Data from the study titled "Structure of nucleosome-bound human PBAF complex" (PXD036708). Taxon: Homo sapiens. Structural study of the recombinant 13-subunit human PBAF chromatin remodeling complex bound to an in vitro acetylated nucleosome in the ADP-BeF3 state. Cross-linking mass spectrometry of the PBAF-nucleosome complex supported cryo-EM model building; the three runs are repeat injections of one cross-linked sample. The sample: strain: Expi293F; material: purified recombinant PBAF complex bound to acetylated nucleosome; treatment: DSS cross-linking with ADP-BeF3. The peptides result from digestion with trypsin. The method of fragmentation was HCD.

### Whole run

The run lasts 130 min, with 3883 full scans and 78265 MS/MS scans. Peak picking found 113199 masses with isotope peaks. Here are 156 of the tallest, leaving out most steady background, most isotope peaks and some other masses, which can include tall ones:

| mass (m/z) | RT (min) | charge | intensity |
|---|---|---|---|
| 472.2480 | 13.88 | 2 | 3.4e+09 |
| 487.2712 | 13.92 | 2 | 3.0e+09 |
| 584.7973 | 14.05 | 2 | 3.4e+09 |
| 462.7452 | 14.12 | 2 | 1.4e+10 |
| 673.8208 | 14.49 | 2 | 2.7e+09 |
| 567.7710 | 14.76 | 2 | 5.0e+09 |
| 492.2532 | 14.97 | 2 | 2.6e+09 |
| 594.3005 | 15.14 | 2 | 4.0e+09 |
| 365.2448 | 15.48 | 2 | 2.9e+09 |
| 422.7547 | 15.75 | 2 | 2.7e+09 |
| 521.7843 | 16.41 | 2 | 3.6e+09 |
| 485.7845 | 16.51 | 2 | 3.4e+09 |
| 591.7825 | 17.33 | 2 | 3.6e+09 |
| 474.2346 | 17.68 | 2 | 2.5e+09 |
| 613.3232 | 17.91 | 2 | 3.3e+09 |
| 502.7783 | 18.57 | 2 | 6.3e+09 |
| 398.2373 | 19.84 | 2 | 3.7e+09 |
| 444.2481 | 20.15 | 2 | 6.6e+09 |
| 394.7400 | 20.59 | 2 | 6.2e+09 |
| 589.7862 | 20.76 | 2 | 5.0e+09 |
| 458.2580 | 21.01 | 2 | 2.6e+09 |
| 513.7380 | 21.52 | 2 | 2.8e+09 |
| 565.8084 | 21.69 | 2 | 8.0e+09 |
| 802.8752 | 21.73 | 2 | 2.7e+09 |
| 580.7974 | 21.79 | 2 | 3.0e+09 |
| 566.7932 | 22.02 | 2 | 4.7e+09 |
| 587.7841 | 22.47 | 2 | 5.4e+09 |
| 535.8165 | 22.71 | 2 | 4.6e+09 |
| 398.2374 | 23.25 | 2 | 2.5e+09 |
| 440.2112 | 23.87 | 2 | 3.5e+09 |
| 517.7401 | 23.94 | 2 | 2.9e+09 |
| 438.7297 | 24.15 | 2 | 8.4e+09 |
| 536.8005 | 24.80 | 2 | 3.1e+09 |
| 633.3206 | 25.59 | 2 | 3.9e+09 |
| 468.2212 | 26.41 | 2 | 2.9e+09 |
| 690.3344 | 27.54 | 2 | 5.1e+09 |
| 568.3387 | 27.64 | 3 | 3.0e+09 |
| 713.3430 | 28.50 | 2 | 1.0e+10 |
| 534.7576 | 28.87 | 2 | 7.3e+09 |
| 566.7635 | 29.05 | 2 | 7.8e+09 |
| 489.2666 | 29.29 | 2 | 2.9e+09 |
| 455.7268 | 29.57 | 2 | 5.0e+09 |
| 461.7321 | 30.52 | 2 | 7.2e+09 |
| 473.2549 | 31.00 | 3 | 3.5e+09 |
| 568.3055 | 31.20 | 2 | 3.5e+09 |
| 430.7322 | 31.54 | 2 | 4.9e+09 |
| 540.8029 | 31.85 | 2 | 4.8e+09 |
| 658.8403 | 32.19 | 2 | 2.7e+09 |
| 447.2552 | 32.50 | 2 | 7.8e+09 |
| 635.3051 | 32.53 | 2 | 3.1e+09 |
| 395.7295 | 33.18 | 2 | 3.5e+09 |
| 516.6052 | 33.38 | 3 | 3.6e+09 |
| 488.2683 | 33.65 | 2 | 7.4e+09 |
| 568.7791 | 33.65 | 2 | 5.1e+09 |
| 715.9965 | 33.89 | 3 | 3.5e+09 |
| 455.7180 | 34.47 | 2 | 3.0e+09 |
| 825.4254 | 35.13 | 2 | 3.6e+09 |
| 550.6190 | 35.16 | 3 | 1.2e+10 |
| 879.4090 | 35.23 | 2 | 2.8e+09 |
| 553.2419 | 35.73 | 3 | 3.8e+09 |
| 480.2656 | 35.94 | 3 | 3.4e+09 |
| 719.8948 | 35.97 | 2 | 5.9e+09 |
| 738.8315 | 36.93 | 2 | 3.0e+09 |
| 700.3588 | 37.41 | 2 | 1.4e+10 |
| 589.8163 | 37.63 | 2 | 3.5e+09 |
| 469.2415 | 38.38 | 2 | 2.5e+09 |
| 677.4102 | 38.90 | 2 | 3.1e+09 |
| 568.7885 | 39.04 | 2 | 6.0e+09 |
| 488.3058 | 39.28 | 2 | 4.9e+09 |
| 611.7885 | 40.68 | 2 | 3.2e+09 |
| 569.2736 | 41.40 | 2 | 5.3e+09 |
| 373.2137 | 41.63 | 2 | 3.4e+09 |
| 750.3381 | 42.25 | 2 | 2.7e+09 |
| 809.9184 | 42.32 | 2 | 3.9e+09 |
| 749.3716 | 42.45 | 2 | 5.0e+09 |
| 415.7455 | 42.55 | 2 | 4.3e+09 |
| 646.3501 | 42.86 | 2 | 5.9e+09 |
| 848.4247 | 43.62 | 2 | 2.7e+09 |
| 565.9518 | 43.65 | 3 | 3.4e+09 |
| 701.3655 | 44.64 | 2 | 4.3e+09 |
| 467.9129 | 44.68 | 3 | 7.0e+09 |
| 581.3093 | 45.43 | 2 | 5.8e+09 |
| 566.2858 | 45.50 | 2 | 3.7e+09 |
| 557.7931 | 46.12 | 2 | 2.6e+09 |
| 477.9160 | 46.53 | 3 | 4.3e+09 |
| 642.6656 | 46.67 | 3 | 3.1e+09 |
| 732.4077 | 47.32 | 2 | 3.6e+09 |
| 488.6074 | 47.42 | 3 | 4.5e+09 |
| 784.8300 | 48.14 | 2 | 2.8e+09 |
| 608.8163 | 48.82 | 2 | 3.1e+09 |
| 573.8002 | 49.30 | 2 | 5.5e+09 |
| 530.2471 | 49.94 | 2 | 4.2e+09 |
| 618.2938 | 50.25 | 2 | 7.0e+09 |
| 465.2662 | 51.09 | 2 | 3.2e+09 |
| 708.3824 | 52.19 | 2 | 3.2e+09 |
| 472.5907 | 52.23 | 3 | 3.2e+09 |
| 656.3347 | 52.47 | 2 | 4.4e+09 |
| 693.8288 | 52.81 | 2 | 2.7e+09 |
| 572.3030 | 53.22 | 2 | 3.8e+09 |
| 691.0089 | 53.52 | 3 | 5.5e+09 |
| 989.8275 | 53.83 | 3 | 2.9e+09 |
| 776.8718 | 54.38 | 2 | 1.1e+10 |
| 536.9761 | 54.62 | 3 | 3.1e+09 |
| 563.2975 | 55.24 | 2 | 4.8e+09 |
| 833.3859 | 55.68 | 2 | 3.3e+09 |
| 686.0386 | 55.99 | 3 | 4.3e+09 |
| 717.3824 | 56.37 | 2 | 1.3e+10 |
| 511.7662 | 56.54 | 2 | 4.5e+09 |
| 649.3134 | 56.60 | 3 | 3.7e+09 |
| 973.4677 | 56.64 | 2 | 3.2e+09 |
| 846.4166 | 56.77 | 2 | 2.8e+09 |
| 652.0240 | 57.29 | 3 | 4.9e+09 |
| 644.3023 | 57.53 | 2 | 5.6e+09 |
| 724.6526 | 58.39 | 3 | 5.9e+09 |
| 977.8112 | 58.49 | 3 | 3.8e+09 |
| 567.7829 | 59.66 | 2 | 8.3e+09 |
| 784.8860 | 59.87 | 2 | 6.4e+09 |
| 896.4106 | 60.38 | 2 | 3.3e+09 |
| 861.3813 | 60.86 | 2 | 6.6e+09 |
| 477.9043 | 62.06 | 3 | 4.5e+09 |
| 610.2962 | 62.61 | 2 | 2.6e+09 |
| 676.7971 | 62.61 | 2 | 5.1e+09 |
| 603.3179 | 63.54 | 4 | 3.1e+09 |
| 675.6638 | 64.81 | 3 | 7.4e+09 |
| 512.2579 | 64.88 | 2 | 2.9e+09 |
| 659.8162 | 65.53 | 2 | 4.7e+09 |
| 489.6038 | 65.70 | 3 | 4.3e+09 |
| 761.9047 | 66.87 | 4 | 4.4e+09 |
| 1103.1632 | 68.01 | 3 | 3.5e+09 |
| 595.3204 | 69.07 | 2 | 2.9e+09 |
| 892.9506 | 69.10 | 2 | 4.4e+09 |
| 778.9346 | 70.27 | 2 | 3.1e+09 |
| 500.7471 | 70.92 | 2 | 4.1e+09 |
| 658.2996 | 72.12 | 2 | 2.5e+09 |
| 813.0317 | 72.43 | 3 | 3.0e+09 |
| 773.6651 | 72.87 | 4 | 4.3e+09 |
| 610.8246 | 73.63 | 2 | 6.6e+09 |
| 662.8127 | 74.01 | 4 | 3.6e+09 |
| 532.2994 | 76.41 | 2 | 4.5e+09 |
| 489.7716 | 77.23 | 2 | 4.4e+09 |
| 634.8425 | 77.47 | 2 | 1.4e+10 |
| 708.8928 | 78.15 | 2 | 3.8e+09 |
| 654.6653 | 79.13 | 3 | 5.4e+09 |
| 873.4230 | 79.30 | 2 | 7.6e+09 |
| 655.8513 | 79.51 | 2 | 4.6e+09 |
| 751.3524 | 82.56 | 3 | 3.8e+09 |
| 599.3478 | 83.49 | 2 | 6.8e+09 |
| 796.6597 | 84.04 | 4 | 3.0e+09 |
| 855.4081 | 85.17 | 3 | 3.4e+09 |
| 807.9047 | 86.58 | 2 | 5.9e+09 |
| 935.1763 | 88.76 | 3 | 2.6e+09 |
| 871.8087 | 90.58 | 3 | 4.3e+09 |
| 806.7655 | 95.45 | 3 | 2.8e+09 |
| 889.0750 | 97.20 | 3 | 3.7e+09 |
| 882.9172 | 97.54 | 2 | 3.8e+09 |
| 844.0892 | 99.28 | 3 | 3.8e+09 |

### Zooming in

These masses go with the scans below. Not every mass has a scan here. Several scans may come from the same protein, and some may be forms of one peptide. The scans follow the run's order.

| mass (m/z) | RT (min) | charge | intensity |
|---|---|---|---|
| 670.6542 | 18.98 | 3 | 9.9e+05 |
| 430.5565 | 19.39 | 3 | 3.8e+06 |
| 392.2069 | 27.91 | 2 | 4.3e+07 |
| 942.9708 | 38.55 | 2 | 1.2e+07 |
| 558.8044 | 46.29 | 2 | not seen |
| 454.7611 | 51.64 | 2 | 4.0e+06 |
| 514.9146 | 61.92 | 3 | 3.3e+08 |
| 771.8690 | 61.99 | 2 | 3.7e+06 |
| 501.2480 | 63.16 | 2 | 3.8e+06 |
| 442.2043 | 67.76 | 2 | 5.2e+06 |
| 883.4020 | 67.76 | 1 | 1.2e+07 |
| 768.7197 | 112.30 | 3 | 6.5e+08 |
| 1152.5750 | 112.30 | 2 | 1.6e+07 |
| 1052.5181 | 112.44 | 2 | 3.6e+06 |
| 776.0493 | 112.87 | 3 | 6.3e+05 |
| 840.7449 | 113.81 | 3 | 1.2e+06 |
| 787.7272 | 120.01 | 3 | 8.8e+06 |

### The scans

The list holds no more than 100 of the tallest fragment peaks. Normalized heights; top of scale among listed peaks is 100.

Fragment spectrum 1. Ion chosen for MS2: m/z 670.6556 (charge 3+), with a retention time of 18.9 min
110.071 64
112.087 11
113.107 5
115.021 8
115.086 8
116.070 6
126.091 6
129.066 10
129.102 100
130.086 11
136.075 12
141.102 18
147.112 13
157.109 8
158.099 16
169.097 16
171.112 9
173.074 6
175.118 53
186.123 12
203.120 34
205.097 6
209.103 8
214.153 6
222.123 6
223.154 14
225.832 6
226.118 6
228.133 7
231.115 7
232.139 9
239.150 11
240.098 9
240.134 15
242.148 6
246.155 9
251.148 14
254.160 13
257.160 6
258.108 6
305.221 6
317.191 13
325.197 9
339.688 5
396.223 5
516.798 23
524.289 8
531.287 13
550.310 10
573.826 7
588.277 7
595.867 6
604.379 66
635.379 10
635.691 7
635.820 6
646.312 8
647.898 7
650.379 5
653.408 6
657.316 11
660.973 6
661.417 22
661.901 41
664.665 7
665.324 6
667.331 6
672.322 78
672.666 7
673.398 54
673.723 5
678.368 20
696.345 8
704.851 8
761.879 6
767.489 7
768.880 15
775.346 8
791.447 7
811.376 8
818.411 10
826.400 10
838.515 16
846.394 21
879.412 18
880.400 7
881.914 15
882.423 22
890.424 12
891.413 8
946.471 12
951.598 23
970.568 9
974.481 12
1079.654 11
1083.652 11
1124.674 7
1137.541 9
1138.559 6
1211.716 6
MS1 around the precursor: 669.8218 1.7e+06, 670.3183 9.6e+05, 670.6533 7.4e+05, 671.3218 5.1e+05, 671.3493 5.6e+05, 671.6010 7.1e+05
Proposed peptide: MVQEAEK(+57.02)YKAEDEVQR, probability 55%; alternatively MVQEAE(+57.02)KYKAEDEVQR, probability 20%; alternatively anything else, probability 25%
Peak assignments (top candidate): y1 = 175.118, y4 = 531.287, y5 = 646.312, y6 = 775.346, y7 = 846.394, y8 = 974.481, y9 = 1137.541, y12(2+) = 761.879, y13(2+) = 826.400, y14(2+) = 890.424, b2 = 231.115, y1-H2O = 157.109, y14-NH3(2+) = 881.914, a2 = 203.120, parent-H2O(3+) = 664.665, imm R-NH3 = 112.087, imm Y = 136.075, y14-NH3(2+) 13C = 882.423

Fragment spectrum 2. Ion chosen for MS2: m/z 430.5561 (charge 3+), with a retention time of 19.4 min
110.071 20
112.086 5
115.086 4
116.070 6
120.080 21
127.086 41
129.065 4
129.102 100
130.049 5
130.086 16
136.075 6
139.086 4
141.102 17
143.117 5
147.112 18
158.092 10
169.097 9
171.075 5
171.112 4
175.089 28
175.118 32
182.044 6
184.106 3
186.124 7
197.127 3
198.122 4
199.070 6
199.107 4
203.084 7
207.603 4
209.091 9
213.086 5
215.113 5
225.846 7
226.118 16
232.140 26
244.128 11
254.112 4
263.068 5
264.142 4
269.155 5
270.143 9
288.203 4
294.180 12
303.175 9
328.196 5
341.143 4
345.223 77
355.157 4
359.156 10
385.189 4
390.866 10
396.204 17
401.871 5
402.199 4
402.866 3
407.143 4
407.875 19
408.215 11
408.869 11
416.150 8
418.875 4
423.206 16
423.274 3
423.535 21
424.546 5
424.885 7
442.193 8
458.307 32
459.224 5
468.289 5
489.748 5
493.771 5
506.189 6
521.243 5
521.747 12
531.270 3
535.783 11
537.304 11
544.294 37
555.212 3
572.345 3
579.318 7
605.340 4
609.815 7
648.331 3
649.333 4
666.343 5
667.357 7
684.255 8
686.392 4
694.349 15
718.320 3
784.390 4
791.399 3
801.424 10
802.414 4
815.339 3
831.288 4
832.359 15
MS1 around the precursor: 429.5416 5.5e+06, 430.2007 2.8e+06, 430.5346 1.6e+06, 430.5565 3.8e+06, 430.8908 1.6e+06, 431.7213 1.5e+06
Proposed peptide: AMTK(+57.02)DNNLLGR, probability 75%; alternatively anything else, probability 25%
Peak assignments: y1 = 175.118, y2 = 232.140, y3 = 345.223, y4 = 458.307, y5 = 572.345, y6 = 686.392, y7 = 801.424, y8(2+) = 493.771, y9(2+) = 544.294, y10(2+) = 609.815, b2 = 203.084, b6 = 718.320, b7 = 832.359, y1-NH3 = 158.092, y2-NH3 = 215.113, y3-NH3 = 328.196, y7-NH3 = 784.390, y9-NH3(2+) = 535.783, b7-NH3 = 815.339, a2 = 175.089, parent-NH3(3+) = 424.885, internal TK(+57.02)D = 402.199, imm R-NH3 = 112.086

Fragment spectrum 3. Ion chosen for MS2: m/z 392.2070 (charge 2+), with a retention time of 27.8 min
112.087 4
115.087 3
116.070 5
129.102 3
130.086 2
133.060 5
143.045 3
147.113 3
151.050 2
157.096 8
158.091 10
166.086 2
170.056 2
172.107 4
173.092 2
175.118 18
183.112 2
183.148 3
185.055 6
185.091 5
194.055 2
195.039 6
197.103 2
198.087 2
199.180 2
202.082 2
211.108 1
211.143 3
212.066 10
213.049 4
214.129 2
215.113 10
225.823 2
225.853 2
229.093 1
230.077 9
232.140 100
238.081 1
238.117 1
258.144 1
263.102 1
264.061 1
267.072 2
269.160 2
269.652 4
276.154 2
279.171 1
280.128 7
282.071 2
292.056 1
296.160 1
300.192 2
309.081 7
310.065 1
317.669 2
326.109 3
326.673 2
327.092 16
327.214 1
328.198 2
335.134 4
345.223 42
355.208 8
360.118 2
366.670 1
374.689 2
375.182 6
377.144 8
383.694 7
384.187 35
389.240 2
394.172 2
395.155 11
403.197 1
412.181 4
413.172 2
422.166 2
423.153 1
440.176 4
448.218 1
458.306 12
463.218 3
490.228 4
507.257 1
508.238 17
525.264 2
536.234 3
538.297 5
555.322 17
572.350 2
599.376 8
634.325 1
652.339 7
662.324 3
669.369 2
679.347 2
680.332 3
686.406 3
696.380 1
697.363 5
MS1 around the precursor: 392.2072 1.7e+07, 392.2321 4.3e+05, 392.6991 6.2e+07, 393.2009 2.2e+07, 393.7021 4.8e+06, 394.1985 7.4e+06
Proposed peptide: D(-18.01)NNLLGR, probability 90%
Peak assignments: y1 = 175.118, y2 = 232.140, y3 = 345.223, y4 = 458.306, y5 = 572.350, b2 = 212.066, b3 = 326.109, y1-NH3 = 158.091, y2-H2O = 214.129, y2-NH3 = 215.113, y3-H2O = 327.214, y3-NH3 = 328.198, y5-NH3 = 555.322, y6-NH3 = 669.369, b2-H2O = 194.055, b2-NH3 = 195.039, b3-NH3 = 309.081, b4-NH3 = 422.166, parent-NH3(2+) = 383.694, internal NN = 229.093, imm R-NH3 = 112.087

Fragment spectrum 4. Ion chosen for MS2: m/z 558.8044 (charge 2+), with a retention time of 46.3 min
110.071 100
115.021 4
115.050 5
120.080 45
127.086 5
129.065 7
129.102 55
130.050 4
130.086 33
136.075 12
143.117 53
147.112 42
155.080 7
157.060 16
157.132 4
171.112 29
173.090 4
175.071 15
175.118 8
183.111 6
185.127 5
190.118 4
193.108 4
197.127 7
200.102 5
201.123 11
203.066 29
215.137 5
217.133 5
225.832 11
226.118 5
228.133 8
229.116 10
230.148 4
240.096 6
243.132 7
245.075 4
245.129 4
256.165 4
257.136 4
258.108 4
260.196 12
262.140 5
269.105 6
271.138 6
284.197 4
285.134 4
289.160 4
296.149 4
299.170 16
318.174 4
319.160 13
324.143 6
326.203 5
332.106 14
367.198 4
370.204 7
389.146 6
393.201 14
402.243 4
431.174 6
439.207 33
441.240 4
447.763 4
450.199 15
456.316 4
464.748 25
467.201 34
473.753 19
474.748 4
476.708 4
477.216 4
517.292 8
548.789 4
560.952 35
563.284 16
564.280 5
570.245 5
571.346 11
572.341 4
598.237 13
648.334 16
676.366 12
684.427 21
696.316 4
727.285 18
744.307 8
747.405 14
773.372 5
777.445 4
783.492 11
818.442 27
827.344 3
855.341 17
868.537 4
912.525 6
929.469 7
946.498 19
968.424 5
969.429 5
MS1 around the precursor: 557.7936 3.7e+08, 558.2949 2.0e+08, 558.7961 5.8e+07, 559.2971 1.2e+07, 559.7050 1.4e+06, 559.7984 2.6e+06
Proposed peptide: AVQAAILMGDK, probability 99%
Peak assignments: y1 = 147.112, y2 = 262.140, y3 = 319.160, y4 = 450.199, y5 = 563.284, y6 = 676.366, y7 = 747.405, y8 = 818.442, y9 = 946.498, y9(2+) = 473.753, b2 = 171.112, b3 = 299.170, b4 = 370.204, b5 = 441.240, y1-H2O = 129.102, y1-NH3 = 130.086, y9-NH3 = 929.469, y9-H2O(2+) = 464.748, a2 = 143.117, internal AAI = 256.165, internal QAA = 271.138

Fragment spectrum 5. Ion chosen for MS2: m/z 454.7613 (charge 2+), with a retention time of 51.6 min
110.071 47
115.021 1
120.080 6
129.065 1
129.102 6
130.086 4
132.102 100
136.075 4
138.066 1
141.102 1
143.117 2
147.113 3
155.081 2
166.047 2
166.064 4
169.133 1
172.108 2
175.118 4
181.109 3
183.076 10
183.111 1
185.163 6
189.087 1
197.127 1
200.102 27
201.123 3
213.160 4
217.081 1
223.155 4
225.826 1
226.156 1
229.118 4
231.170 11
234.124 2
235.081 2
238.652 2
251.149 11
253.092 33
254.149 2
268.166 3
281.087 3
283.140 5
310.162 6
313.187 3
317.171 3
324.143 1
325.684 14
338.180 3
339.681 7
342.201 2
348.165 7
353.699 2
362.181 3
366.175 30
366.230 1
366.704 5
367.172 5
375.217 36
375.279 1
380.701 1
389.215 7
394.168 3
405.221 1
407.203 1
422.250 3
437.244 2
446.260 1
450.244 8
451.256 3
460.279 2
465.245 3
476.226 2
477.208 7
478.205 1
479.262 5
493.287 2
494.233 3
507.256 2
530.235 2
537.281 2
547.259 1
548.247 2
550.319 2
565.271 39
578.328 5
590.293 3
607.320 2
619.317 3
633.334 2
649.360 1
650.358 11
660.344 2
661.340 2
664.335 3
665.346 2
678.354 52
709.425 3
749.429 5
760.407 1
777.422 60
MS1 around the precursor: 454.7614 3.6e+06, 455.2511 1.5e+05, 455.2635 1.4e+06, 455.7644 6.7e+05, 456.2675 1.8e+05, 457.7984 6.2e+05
Proposed peptide: AQIHDLVL, probability 98%
Peak assignments: y1 = 132.102, y2 = 231.170, y6 = 709.425, b2 = 200.102, b3 = 313.187, b4 = 450.244, b5 = 565.271, b5(2+) = 283.140, b6 = 678.354, b6(2+) = 339.681, b7 = 777.422, b7(2+) = 389.215, y2-H2O = 213.160, y5-H2O = 578.328, b2-NH3 = 183.076, b5-H2O = 547.259, b5-NH3 = 548.247, b6-H2O = 660.344, b7-NH3(2+) = 380.701, a2 = 172.108, a4 = 422.250, a6 = 650.358, a7 = 749.429, internal DL-CO = 201.123, internal IH-CO = 223.155, internal DL = 229.118, internal IH = 251.149, internal HD = 253.092, internal IHD = 366.175, internal HDLV = 465.245, internal IHDL = 479.262, internal QIHD = 494.233, imm H = 110.071

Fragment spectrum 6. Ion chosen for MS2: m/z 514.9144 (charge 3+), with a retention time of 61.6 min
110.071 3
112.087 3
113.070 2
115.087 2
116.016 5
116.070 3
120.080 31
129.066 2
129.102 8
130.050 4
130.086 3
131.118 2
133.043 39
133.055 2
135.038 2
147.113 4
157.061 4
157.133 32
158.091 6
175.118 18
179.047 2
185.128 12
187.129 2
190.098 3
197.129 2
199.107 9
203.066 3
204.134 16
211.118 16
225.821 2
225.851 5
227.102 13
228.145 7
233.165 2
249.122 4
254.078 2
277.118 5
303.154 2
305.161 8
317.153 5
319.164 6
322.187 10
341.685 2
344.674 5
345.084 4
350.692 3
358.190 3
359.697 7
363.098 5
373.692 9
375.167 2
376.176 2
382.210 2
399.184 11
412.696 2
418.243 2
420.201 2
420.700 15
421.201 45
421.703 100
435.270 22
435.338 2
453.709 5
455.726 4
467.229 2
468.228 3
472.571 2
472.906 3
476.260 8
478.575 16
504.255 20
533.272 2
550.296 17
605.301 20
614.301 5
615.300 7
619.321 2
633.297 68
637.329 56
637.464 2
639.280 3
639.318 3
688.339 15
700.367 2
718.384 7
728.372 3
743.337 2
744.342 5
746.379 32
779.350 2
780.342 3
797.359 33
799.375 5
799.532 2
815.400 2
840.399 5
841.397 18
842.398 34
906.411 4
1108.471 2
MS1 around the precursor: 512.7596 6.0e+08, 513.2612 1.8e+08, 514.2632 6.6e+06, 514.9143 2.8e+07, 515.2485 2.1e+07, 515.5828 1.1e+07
Proposed peptide: ARFEELC(+57.02)SDLFR, probability 99%
Peak assignments: y1 = 175.118, y2 = 322.187, y3 = 435.270, y4 = 550.296, y5 = 637.329, y5(2+) = 319.164, y6 = 797.359, y6(2+) = 399.184, y7(2+) = 455.726, b2 = 228.145, b4 = 504.255, b5 = 633.297, b5(2+) = 317.153, b6 = 746.379, b6(2+) = 373.692, b7 = 906.411, b7(2+) = 453.709, b9 = 1108.471, y1-NH3 = 158.091, y2-NH3 = 305.161, y3-NH3 = 418.243, y4-NH3 = 533.272, y5-H2O = 619.321, y6-H2O = 779.350, b2-NH3 = 211.118, b3-NH3 = 358.190, b6-H2O = 728.372, a4 = 476.260, a5 = 605.301, a6 = 718.384, internal SD = 203.066, internal FE-CO = 249.122, internal FE = 277.118, internal C(+57.02)SD-H2O = 345.084, internal C(+57.02)SD = 363.098, imm R-NH3 = 112.087, imm F = 120.080, imm C(cam) = 133.043

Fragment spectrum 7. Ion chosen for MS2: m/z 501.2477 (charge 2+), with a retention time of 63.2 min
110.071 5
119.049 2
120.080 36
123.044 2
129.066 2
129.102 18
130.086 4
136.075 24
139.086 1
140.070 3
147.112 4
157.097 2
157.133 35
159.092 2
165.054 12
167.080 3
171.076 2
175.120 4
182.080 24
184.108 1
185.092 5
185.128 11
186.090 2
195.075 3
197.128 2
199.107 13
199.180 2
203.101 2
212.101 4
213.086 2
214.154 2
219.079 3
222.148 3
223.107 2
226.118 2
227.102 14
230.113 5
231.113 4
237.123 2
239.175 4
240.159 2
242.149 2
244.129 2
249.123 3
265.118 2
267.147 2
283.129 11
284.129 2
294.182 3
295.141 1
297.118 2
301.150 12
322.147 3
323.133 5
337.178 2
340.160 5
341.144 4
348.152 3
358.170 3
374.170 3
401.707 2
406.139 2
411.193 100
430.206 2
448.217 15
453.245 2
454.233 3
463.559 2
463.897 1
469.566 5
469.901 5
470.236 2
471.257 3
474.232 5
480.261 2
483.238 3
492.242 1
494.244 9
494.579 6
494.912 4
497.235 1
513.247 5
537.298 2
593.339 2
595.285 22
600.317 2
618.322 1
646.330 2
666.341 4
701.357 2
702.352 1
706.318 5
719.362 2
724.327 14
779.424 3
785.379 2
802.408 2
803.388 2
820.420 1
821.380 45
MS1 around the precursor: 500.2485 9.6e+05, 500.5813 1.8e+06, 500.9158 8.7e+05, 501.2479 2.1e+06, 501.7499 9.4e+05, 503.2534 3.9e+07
Proposed peptide: QTQIFTTY, probability 99%
Peak assignments: y1 = 182.080, y2 = 283.129, b2 = 230.113, b3 = 358.170, b4 = 471.257, b5 = 618.322, b6 = 719.362, b7 = 820.420, y2-H2O = 265.118, b2-H2O = 212.101, b2-NH3 = 213.086, b3-H2O = 340.160, b3-NH3 = 341.144, b4-H2O = 453.245, b4-NH3 = 454.233, b5-H2O = 600.317, b6-H2O = 701.357, b6-NH3 = 702.352, b7-H2O = 802.408, b7-NH3 = 803.388, parent-H2O(2+) = 492.242, imm F = 120.080, imm Y = 136.075

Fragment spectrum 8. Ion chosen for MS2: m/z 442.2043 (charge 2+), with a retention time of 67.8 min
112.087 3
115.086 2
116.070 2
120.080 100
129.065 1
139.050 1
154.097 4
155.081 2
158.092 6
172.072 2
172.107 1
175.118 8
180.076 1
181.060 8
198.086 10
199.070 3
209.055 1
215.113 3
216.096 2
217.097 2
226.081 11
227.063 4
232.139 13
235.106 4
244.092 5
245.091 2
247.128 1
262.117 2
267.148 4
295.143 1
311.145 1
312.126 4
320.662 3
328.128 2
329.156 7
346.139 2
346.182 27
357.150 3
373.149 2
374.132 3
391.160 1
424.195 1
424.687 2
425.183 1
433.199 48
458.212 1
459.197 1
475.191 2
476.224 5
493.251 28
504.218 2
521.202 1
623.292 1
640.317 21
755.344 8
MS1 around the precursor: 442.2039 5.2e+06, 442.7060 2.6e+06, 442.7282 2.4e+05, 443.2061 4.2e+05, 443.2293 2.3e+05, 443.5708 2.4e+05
Proposed peptide: QDFFNGR, probability 99%
Peak assignments: y1 = 175.118, y2 = 232.139, y3 = 346.182, y4 = 493.251, y4(2+) = 247.128, y5 = 640.317, y5(2+) = 320.662, y6 = 755.344, b2 = 244.092, b3 = 391.160, y1-NH3 = 158.092, y2-NH3 = 215.113, y3-NH3 = 329.156, y4-NH3 = 476.224, y5-NH3 = 623.292, b2-H2O = 226.081, b2-NH3 = 227.063, b3-H2O = 373.149, b3-NH3 = 374.132, b4-NH3 = 521.202, a2 = 216.096, parent-H2O(2+) = 433.199, internal NG = 172.072, internal FN = 262.117, internal FF-CO = 267.148, internal FF = 295.143, imm R-NH3 = 112.087, imm F = 120.080

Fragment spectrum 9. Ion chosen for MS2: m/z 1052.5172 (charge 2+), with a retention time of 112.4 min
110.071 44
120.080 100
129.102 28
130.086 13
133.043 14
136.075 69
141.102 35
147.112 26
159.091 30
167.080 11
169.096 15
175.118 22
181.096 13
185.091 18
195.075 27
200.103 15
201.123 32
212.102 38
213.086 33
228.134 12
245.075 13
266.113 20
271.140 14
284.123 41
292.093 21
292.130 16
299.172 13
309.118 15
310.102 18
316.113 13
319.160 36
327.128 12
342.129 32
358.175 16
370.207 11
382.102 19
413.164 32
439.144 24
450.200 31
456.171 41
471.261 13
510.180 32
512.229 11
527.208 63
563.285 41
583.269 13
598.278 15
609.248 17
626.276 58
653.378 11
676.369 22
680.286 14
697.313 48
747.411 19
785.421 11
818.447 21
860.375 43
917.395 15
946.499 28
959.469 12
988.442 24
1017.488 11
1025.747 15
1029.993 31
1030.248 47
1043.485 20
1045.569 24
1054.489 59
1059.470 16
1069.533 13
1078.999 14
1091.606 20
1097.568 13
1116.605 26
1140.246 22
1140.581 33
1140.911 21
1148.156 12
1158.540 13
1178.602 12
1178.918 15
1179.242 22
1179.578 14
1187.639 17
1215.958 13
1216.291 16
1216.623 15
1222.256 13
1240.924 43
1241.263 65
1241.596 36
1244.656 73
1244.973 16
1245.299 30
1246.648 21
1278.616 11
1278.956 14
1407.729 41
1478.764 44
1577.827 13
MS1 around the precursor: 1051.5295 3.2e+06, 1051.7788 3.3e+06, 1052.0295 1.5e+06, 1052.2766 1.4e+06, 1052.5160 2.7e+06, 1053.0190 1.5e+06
Compared with scan 4, this peptide measures about 987.43 Da heavier. The peaks in common include scan 4's y1, y3, y4, y5, y6, y7, y8 and y9. Shifted by that mass: scan 4's b2 to 1158.540 (b12 here).
Proposed peptide: NPDEAVAYGAAVQAAILMGDK, probability 99%
Peak assignments: y1 = 147.112, y3 = 319.160, y4 = 450.200, y5 = 563.285, y6 = 676.369, y7 = 747.411, y8 = 818.447, y9 = 946.499, y10 = 1045.569, y11 = 1116.605, y12 = 1187.639, y13 = 1244.656, y14 = 1407.729, y15 = 1478.764, y16 = 1577.827, b2 = 212.102, b3 = 327.128, b4 = 456.171, b5 = 527.208, b6 = 626.276, b7 = 697.313, b8 = 860.375, b9 = 917.395, b10 = 988.442, b11 = 1059.470, b12 = 1158.540, y1-H2O = 129.102, y1-NH3 = 130.086, b2-NH3 = 195.075, b3-H2O = 309.118, b3-NH3 = 310.102, b4-NH3 = 439.144, b5-NH3 = 510.180, b6-NH3 = 609.248, b7-NH3 = 680.286, a6 = 598.278, internal PD-CO = 185.091, internal QA = 200.103, internal PD = 213.086, internal VQ = 228.134, internal DE = 245.075, internal QAA = 271.140, internal AYG = 292.130, internal AVQ = 299.172, internal DEA = 316.113, internal PDE = 342.129, internal AAVQ = 370.207, internal PDEA = 413.164, internal PDEAVA = 583.269, imm Y = 136.075

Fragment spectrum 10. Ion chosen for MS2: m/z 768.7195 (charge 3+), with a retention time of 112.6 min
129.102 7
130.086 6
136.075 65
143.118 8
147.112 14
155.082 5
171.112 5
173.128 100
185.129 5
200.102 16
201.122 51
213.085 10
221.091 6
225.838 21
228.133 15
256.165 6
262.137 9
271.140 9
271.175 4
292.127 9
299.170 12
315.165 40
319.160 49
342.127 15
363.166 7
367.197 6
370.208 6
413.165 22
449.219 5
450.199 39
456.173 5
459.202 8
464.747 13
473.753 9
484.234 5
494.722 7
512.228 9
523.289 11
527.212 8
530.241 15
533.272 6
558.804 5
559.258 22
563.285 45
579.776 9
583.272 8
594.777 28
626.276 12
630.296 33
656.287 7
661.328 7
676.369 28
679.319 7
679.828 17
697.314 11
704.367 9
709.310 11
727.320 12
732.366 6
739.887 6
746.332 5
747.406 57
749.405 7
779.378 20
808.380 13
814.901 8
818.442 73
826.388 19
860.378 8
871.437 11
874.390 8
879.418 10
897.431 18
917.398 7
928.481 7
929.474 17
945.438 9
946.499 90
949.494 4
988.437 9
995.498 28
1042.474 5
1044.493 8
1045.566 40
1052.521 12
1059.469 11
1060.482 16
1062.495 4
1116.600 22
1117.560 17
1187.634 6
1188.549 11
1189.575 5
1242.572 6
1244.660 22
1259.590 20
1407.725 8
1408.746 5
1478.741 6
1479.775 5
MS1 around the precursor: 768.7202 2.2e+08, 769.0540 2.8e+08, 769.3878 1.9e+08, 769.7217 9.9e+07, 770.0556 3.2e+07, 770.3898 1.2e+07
Compared with scan 9, the neutral mass is about 200.12 Da heavier. Recurring here: scan 9's y7, y8, y9, y10, y11, y12, y13 and y14. Shifted by that mass: scan 9's b4 to 656.287 (b6 here), b5 to 727.320 (b7 here), b6 to 826.388 (b8 here), b7 to 897.431 (b9 here), b8 to 1060.482 (b10 here).
Proposed peptide: SINPDEAVAYGAAVQAAILMGDK, probability 99%
Peak assignments: y1 = 147.112, y2 = 262.137, y3 = 319.160, y4 = 450.199, y5 = 563.285, y6 = 676.369, y7 = 747.406, y8 = 818.442, y9 = 946.499, y9(2+) = 473.753, y10 = 1045.566, y10(2+) = 523.289, y11 = 1116.600, y11(2+) = 558.804, y12 = 1187.634, y13 = 1244.660, y14 = 1407.725, y14(2+) = 704.367, y15(2+) = 739.887, y20(2+) = 995.498, y21(2+) = 1052.521, b2 = 201.122, b3 = 315.165, b6 = 656.287, b7 = 727.320, b8 = 826.388, b9 = 897.431, b10 = 1060.482, b12 = 1188.549, b13 = 1259.590, y1-H2O = 129.102, y1-NH3 = 130.086, y9-H2O = 928.481, y9-NH3 = 929.474, y9-H2O(2+) = 464.747, b7-H2O = 709.310, b8-H2O = 808.380, b9-H2O = 879.418, b10-H2O = 1042.474, b13-NH3 = 1242.572, a2 = 173.128, internal AV-CO = 143.118, internal AV = 171.112, internal AI = 185.129, internal QA = 200.102, internal PD = 213.085, internal YG = 221.091, internal IN = 228.133, internal AAI = 256.165, internal QAA = 271.140, internal AYG = 292.127, internal AVQ = 299.170, internal PDE = 342.127, internal AYGA = 363.166, internal AAVQ = 370.208, internal PDEA = 413.165, internal NPDE = 456.173, internal PDEAVA = 583.272, imm Y = 136.075

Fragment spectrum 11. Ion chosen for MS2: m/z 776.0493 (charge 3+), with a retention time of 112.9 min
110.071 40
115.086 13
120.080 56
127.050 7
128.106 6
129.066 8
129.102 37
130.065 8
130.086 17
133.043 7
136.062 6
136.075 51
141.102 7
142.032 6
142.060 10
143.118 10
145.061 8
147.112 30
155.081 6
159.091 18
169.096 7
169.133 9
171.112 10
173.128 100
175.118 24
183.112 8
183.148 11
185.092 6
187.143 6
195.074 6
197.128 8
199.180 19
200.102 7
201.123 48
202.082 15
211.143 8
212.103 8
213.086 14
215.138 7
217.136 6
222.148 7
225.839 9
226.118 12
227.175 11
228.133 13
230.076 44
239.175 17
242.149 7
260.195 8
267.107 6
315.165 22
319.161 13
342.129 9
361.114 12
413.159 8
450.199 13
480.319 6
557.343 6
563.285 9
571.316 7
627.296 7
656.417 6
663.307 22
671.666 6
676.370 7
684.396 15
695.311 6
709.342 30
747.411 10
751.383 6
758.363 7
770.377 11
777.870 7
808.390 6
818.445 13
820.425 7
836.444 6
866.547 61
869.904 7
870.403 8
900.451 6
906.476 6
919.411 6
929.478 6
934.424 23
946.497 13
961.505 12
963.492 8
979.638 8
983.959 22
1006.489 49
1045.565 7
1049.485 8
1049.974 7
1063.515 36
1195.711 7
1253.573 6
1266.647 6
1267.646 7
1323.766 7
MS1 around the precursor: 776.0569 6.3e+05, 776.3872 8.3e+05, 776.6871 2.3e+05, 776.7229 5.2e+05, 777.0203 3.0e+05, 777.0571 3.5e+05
Compared with scan 10, this peptide measures about 21.99 Da heavier. Shared peaks include that scan's y3, y4, y5, y6, y7, y8, y9 and y10. Moved by the same mass, divided by the ion's charge: that scan's b9 to 919.411, y20(2+) to 1006.489, y21(2+) to 1063.515.
Proposed peptide: SINPDEAVAYGAAVQAAILMGDK plus a sodium ion in place of a proton (+21.982 Da), site not determined, probability 90%
Peak assignments: y1 = 147.112, y3 = 319.161, y4 = 450.199, y5 = 563.285, y6 = 676.370, y7 = 747.411, y8 = 818.445, y9 = 946.497, y10 = 1045.565, y18(2+) = 900.451, y20(2+) = 1006.489, y21(2+) = 1063.515, y21(3+) = 709.342, b2 = 201.123, b3 = 315.165, b9 = 919.411, y1-H2O = 129.102, y1-NH3 = 130.086, y9-NH3 = 929.478, b2-H2O = 183.112, a2 = 173.128, parent-NH3(3+) = 770.377, internal GAA = 200.102, internal AVA = 242.149, imm Y = 136.075

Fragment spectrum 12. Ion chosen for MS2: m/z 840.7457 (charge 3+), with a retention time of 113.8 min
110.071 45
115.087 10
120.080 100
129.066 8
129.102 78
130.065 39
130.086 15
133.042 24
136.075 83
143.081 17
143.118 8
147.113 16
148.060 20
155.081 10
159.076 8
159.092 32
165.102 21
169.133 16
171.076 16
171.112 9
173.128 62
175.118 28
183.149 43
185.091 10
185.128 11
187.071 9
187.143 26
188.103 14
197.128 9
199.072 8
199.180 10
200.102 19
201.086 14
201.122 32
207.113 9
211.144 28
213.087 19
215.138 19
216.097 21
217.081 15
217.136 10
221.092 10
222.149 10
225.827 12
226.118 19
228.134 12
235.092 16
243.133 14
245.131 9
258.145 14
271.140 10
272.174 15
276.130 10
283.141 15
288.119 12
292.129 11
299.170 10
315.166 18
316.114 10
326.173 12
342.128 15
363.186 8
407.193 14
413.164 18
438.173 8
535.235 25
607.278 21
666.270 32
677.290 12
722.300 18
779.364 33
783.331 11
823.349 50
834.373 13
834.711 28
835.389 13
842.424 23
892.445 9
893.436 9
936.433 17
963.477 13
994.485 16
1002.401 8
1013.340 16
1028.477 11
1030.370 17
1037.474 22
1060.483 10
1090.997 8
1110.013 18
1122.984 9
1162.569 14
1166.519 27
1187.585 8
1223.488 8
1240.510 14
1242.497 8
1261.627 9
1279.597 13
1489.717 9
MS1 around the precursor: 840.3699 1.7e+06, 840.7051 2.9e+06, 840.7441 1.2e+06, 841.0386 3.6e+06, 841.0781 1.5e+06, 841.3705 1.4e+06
Against scan 10, this peptide measures about 216.08 Da heavier. Shared peaks include that scan's b2, b3 and b10. Moved by the same mass: that scan's y1 to 363.186 (y3 here), y3 to 535.235 (y5 here), y4 to 666.270 (y6 here), y5 to 779.364 (y7 here), y6 to 892.445 (y8 here).
Proposed peptide: SINPDEAVAYGAAVQAAILMGDKSE, probability 99%
Peak assignments: y1 = 148.060, y2 = 235.092, y3 = 363.186, y5 = 535.235, y6 = 666.270, y7 = 779.364, y8 = 892.445, y9 = 963.477, y11 = 1162.569, y12 = 1261.627, b2 = 201.122, b3 = 315.166, b10 = 1060.483, y2-H2O = 217.081, a2 = 173.128, internal GAA = 200.102, internal QAA = 271.140, internal AYG = 292.129, internal AVQ = 299.170, internal DEA = 316.114, internal PDE = 342.128, internal PDEA = 413.164, imm Y = 136.075

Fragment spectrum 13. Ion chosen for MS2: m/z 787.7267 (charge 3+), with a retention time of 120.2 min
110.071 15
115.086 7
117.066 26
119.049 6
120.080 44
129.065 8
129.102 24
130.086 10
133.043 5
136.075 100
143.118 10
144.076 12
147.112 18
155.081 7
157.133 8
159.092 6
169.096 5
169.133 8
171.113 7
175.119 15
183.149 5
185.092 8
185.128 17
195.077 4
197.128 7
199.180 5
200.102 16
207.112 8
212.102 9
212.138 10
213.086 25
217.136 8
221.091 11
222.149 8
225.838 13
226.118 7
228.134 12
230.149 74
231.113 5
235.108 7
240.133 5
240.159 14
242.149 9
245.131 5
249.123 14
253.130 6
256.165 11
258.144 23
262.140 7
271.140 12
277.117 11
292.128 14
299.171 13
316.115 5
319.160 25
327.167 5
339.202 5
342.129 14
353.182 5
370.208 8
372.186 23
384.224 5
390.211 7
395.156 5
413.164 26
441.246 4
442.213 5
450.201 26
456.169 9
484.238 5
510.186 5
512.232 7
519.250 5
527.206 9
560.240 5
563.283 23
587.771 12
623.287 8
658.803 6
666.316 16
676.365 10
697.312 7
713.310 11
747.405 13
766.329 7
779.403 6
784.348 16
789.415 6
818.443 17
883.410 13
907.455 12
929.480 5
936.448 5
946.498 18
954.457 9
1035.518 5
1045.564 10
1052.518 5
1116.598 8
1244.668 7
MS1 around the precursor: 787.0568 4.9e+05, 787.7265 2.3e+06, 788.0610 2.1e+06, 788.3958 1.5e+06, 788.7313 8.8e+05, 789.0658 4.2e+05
Relative to scan 10, this peptide measures about 57.02 Da heavier. Shared peaks include scan 10's y6, y7, y8, y9, y10, y11, y13 and y21(2+). Shifted by that mass: scan 10's b2 to 258.144, b3 to 372.186, b6 to 713.310, b7 to 784.348, b8 to 883.410.
Proposed peptide: (+57.02)-SINPDEAVAYGAAVQAAILMGDK, probability 65%; alternatively anything else, probability 35%
Peak assignments: y1 = 147.112, y2 = 262.140, y3 = 319.160, y4 = 450.201, y5 = 563.283, y6 = 676.365, y7 = 747.405, y8 = 818.443, y9 = 946.498, y10 = 1045.564, y11 = 1116.598, y13 = 1244.668, y16(2+) = 789.415, y21(2+) = 1052.518, b2 = 258.144, b3 = 372.186, b6 = 713.310, b7 = 784.348, b8 = 883.410, b9 = 954.457, y1-H2O = 129.102, y1-NH3 = 130.086, y9-NH3 = 929.480, b2-H2O = 240.133, b7-H2O = 766.329, b9-H2O = 936.448, a1 = 117.066, a2 = 230.149, internal GA = 129.065, internal AV-CO = 143.118, internal AI-CO = 157.133, internal AV = 171.113, internal PD-CO = 185.092, internal AI = 185.128, internal QA = 200.102, internal AY-CO = 207.112, internal NP = 212.102, internal PD = 213.086, internal LM-CO = 217.136, internal YG = 221.091, internal IN = 228.134, internal AY = 235.108, internal AVA = 242.149, internal LM = 245.131, internal AAI = 256.165, internal QAA = 271.140, internal AYG = 292.128, internal AVQ = 299.171, internal DEA = 316.115, internal PDE = 342.129, internal AAVQ = 370.208, internal QAAI = 384.224, internal PDEA = 413.164, internal NPDE = 456.169, internal PDEAV = 512.232, imm Y = 136.075

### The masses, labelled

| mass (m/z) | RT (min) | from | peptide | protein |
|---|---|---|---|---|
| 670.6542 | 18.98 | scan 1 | MVQEAEK(+57.02)YKAEDEVQR (uncertain) | HSPA1A, if the peptide is right |
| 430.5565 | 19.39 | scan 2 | AMTK(+57.02)DNNLLGR (uncertain) | HSPA1A (or a close relative), if the peptide is right |
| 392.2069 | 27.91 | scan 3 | D(-18.01)NNLLGR | HSPA1A (or a close relative) |
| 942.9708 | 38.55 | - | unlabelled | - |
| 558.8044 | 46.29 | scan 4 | AVQAAILMGDK | HSPA1A (or a close relative) |
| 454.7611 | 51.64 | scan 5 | AQIHDLVL | HSPA1A |
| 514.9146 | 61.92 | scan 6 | ARFEELC(+57.02)SDLFR | HSPA1A (or a close relative) |
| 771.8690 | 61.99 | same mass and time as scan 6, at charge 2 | ARFEELC(+57.02)SDLFR | HSPA1A (or a close relative) |
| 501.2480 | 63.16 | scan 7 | QTQIFTTY | HSPA1A (or a close relative) |
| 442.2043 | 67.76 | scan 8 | QDFFNGR | HSPA1A |
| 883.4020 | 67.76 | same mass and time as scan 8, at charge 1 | QDFFNGR | HSPA1A |
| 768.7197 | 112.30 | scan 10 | SINPDEAVAYGAAVQAAILMGDK | HSPA1A (or a close relative) |
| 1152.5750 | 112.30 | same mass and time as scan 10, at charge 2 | SINPDEAVAYGAAVQAAILMGDK | HSPA1A (or a close relative) |
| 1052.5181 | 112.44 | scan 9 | NPDEAVAYGAAVQAAILMGDK | HSPA1A (or a close relative) |
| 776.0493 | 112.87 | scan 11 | SINPDEAVAYGAAVQAAILMGDK with a sodium ion in place of a proton (+21.982 Da) (unlocalised) | HSPA1A (or a close relative) |
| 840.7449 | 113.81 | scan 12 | SINPDEAVAYGAAVQAAILMGDKSE | HSPA1A (or a close relative) |
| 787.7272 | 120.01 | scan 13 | (+57.02)-SINPDEAVAYGAAVQAAILMGDK (uncertain) | HSPA1A (or a close relative), if the peptide is right |

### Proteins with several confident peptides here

- Scans 3, 4, 5, 6, 7, 8, 9, 10, 11 and 12: 9 peptides of Heat shock 70 kDa protein 1A (HSPA1A, P0DMV8). These scans cover residues 300-311, 329-336, 351-357, 362-386, 424-431 and 452-458 of its 641 residues. 7 of the peptides could also come from a close relative. Scans 1, 2 and 13 may belong here too.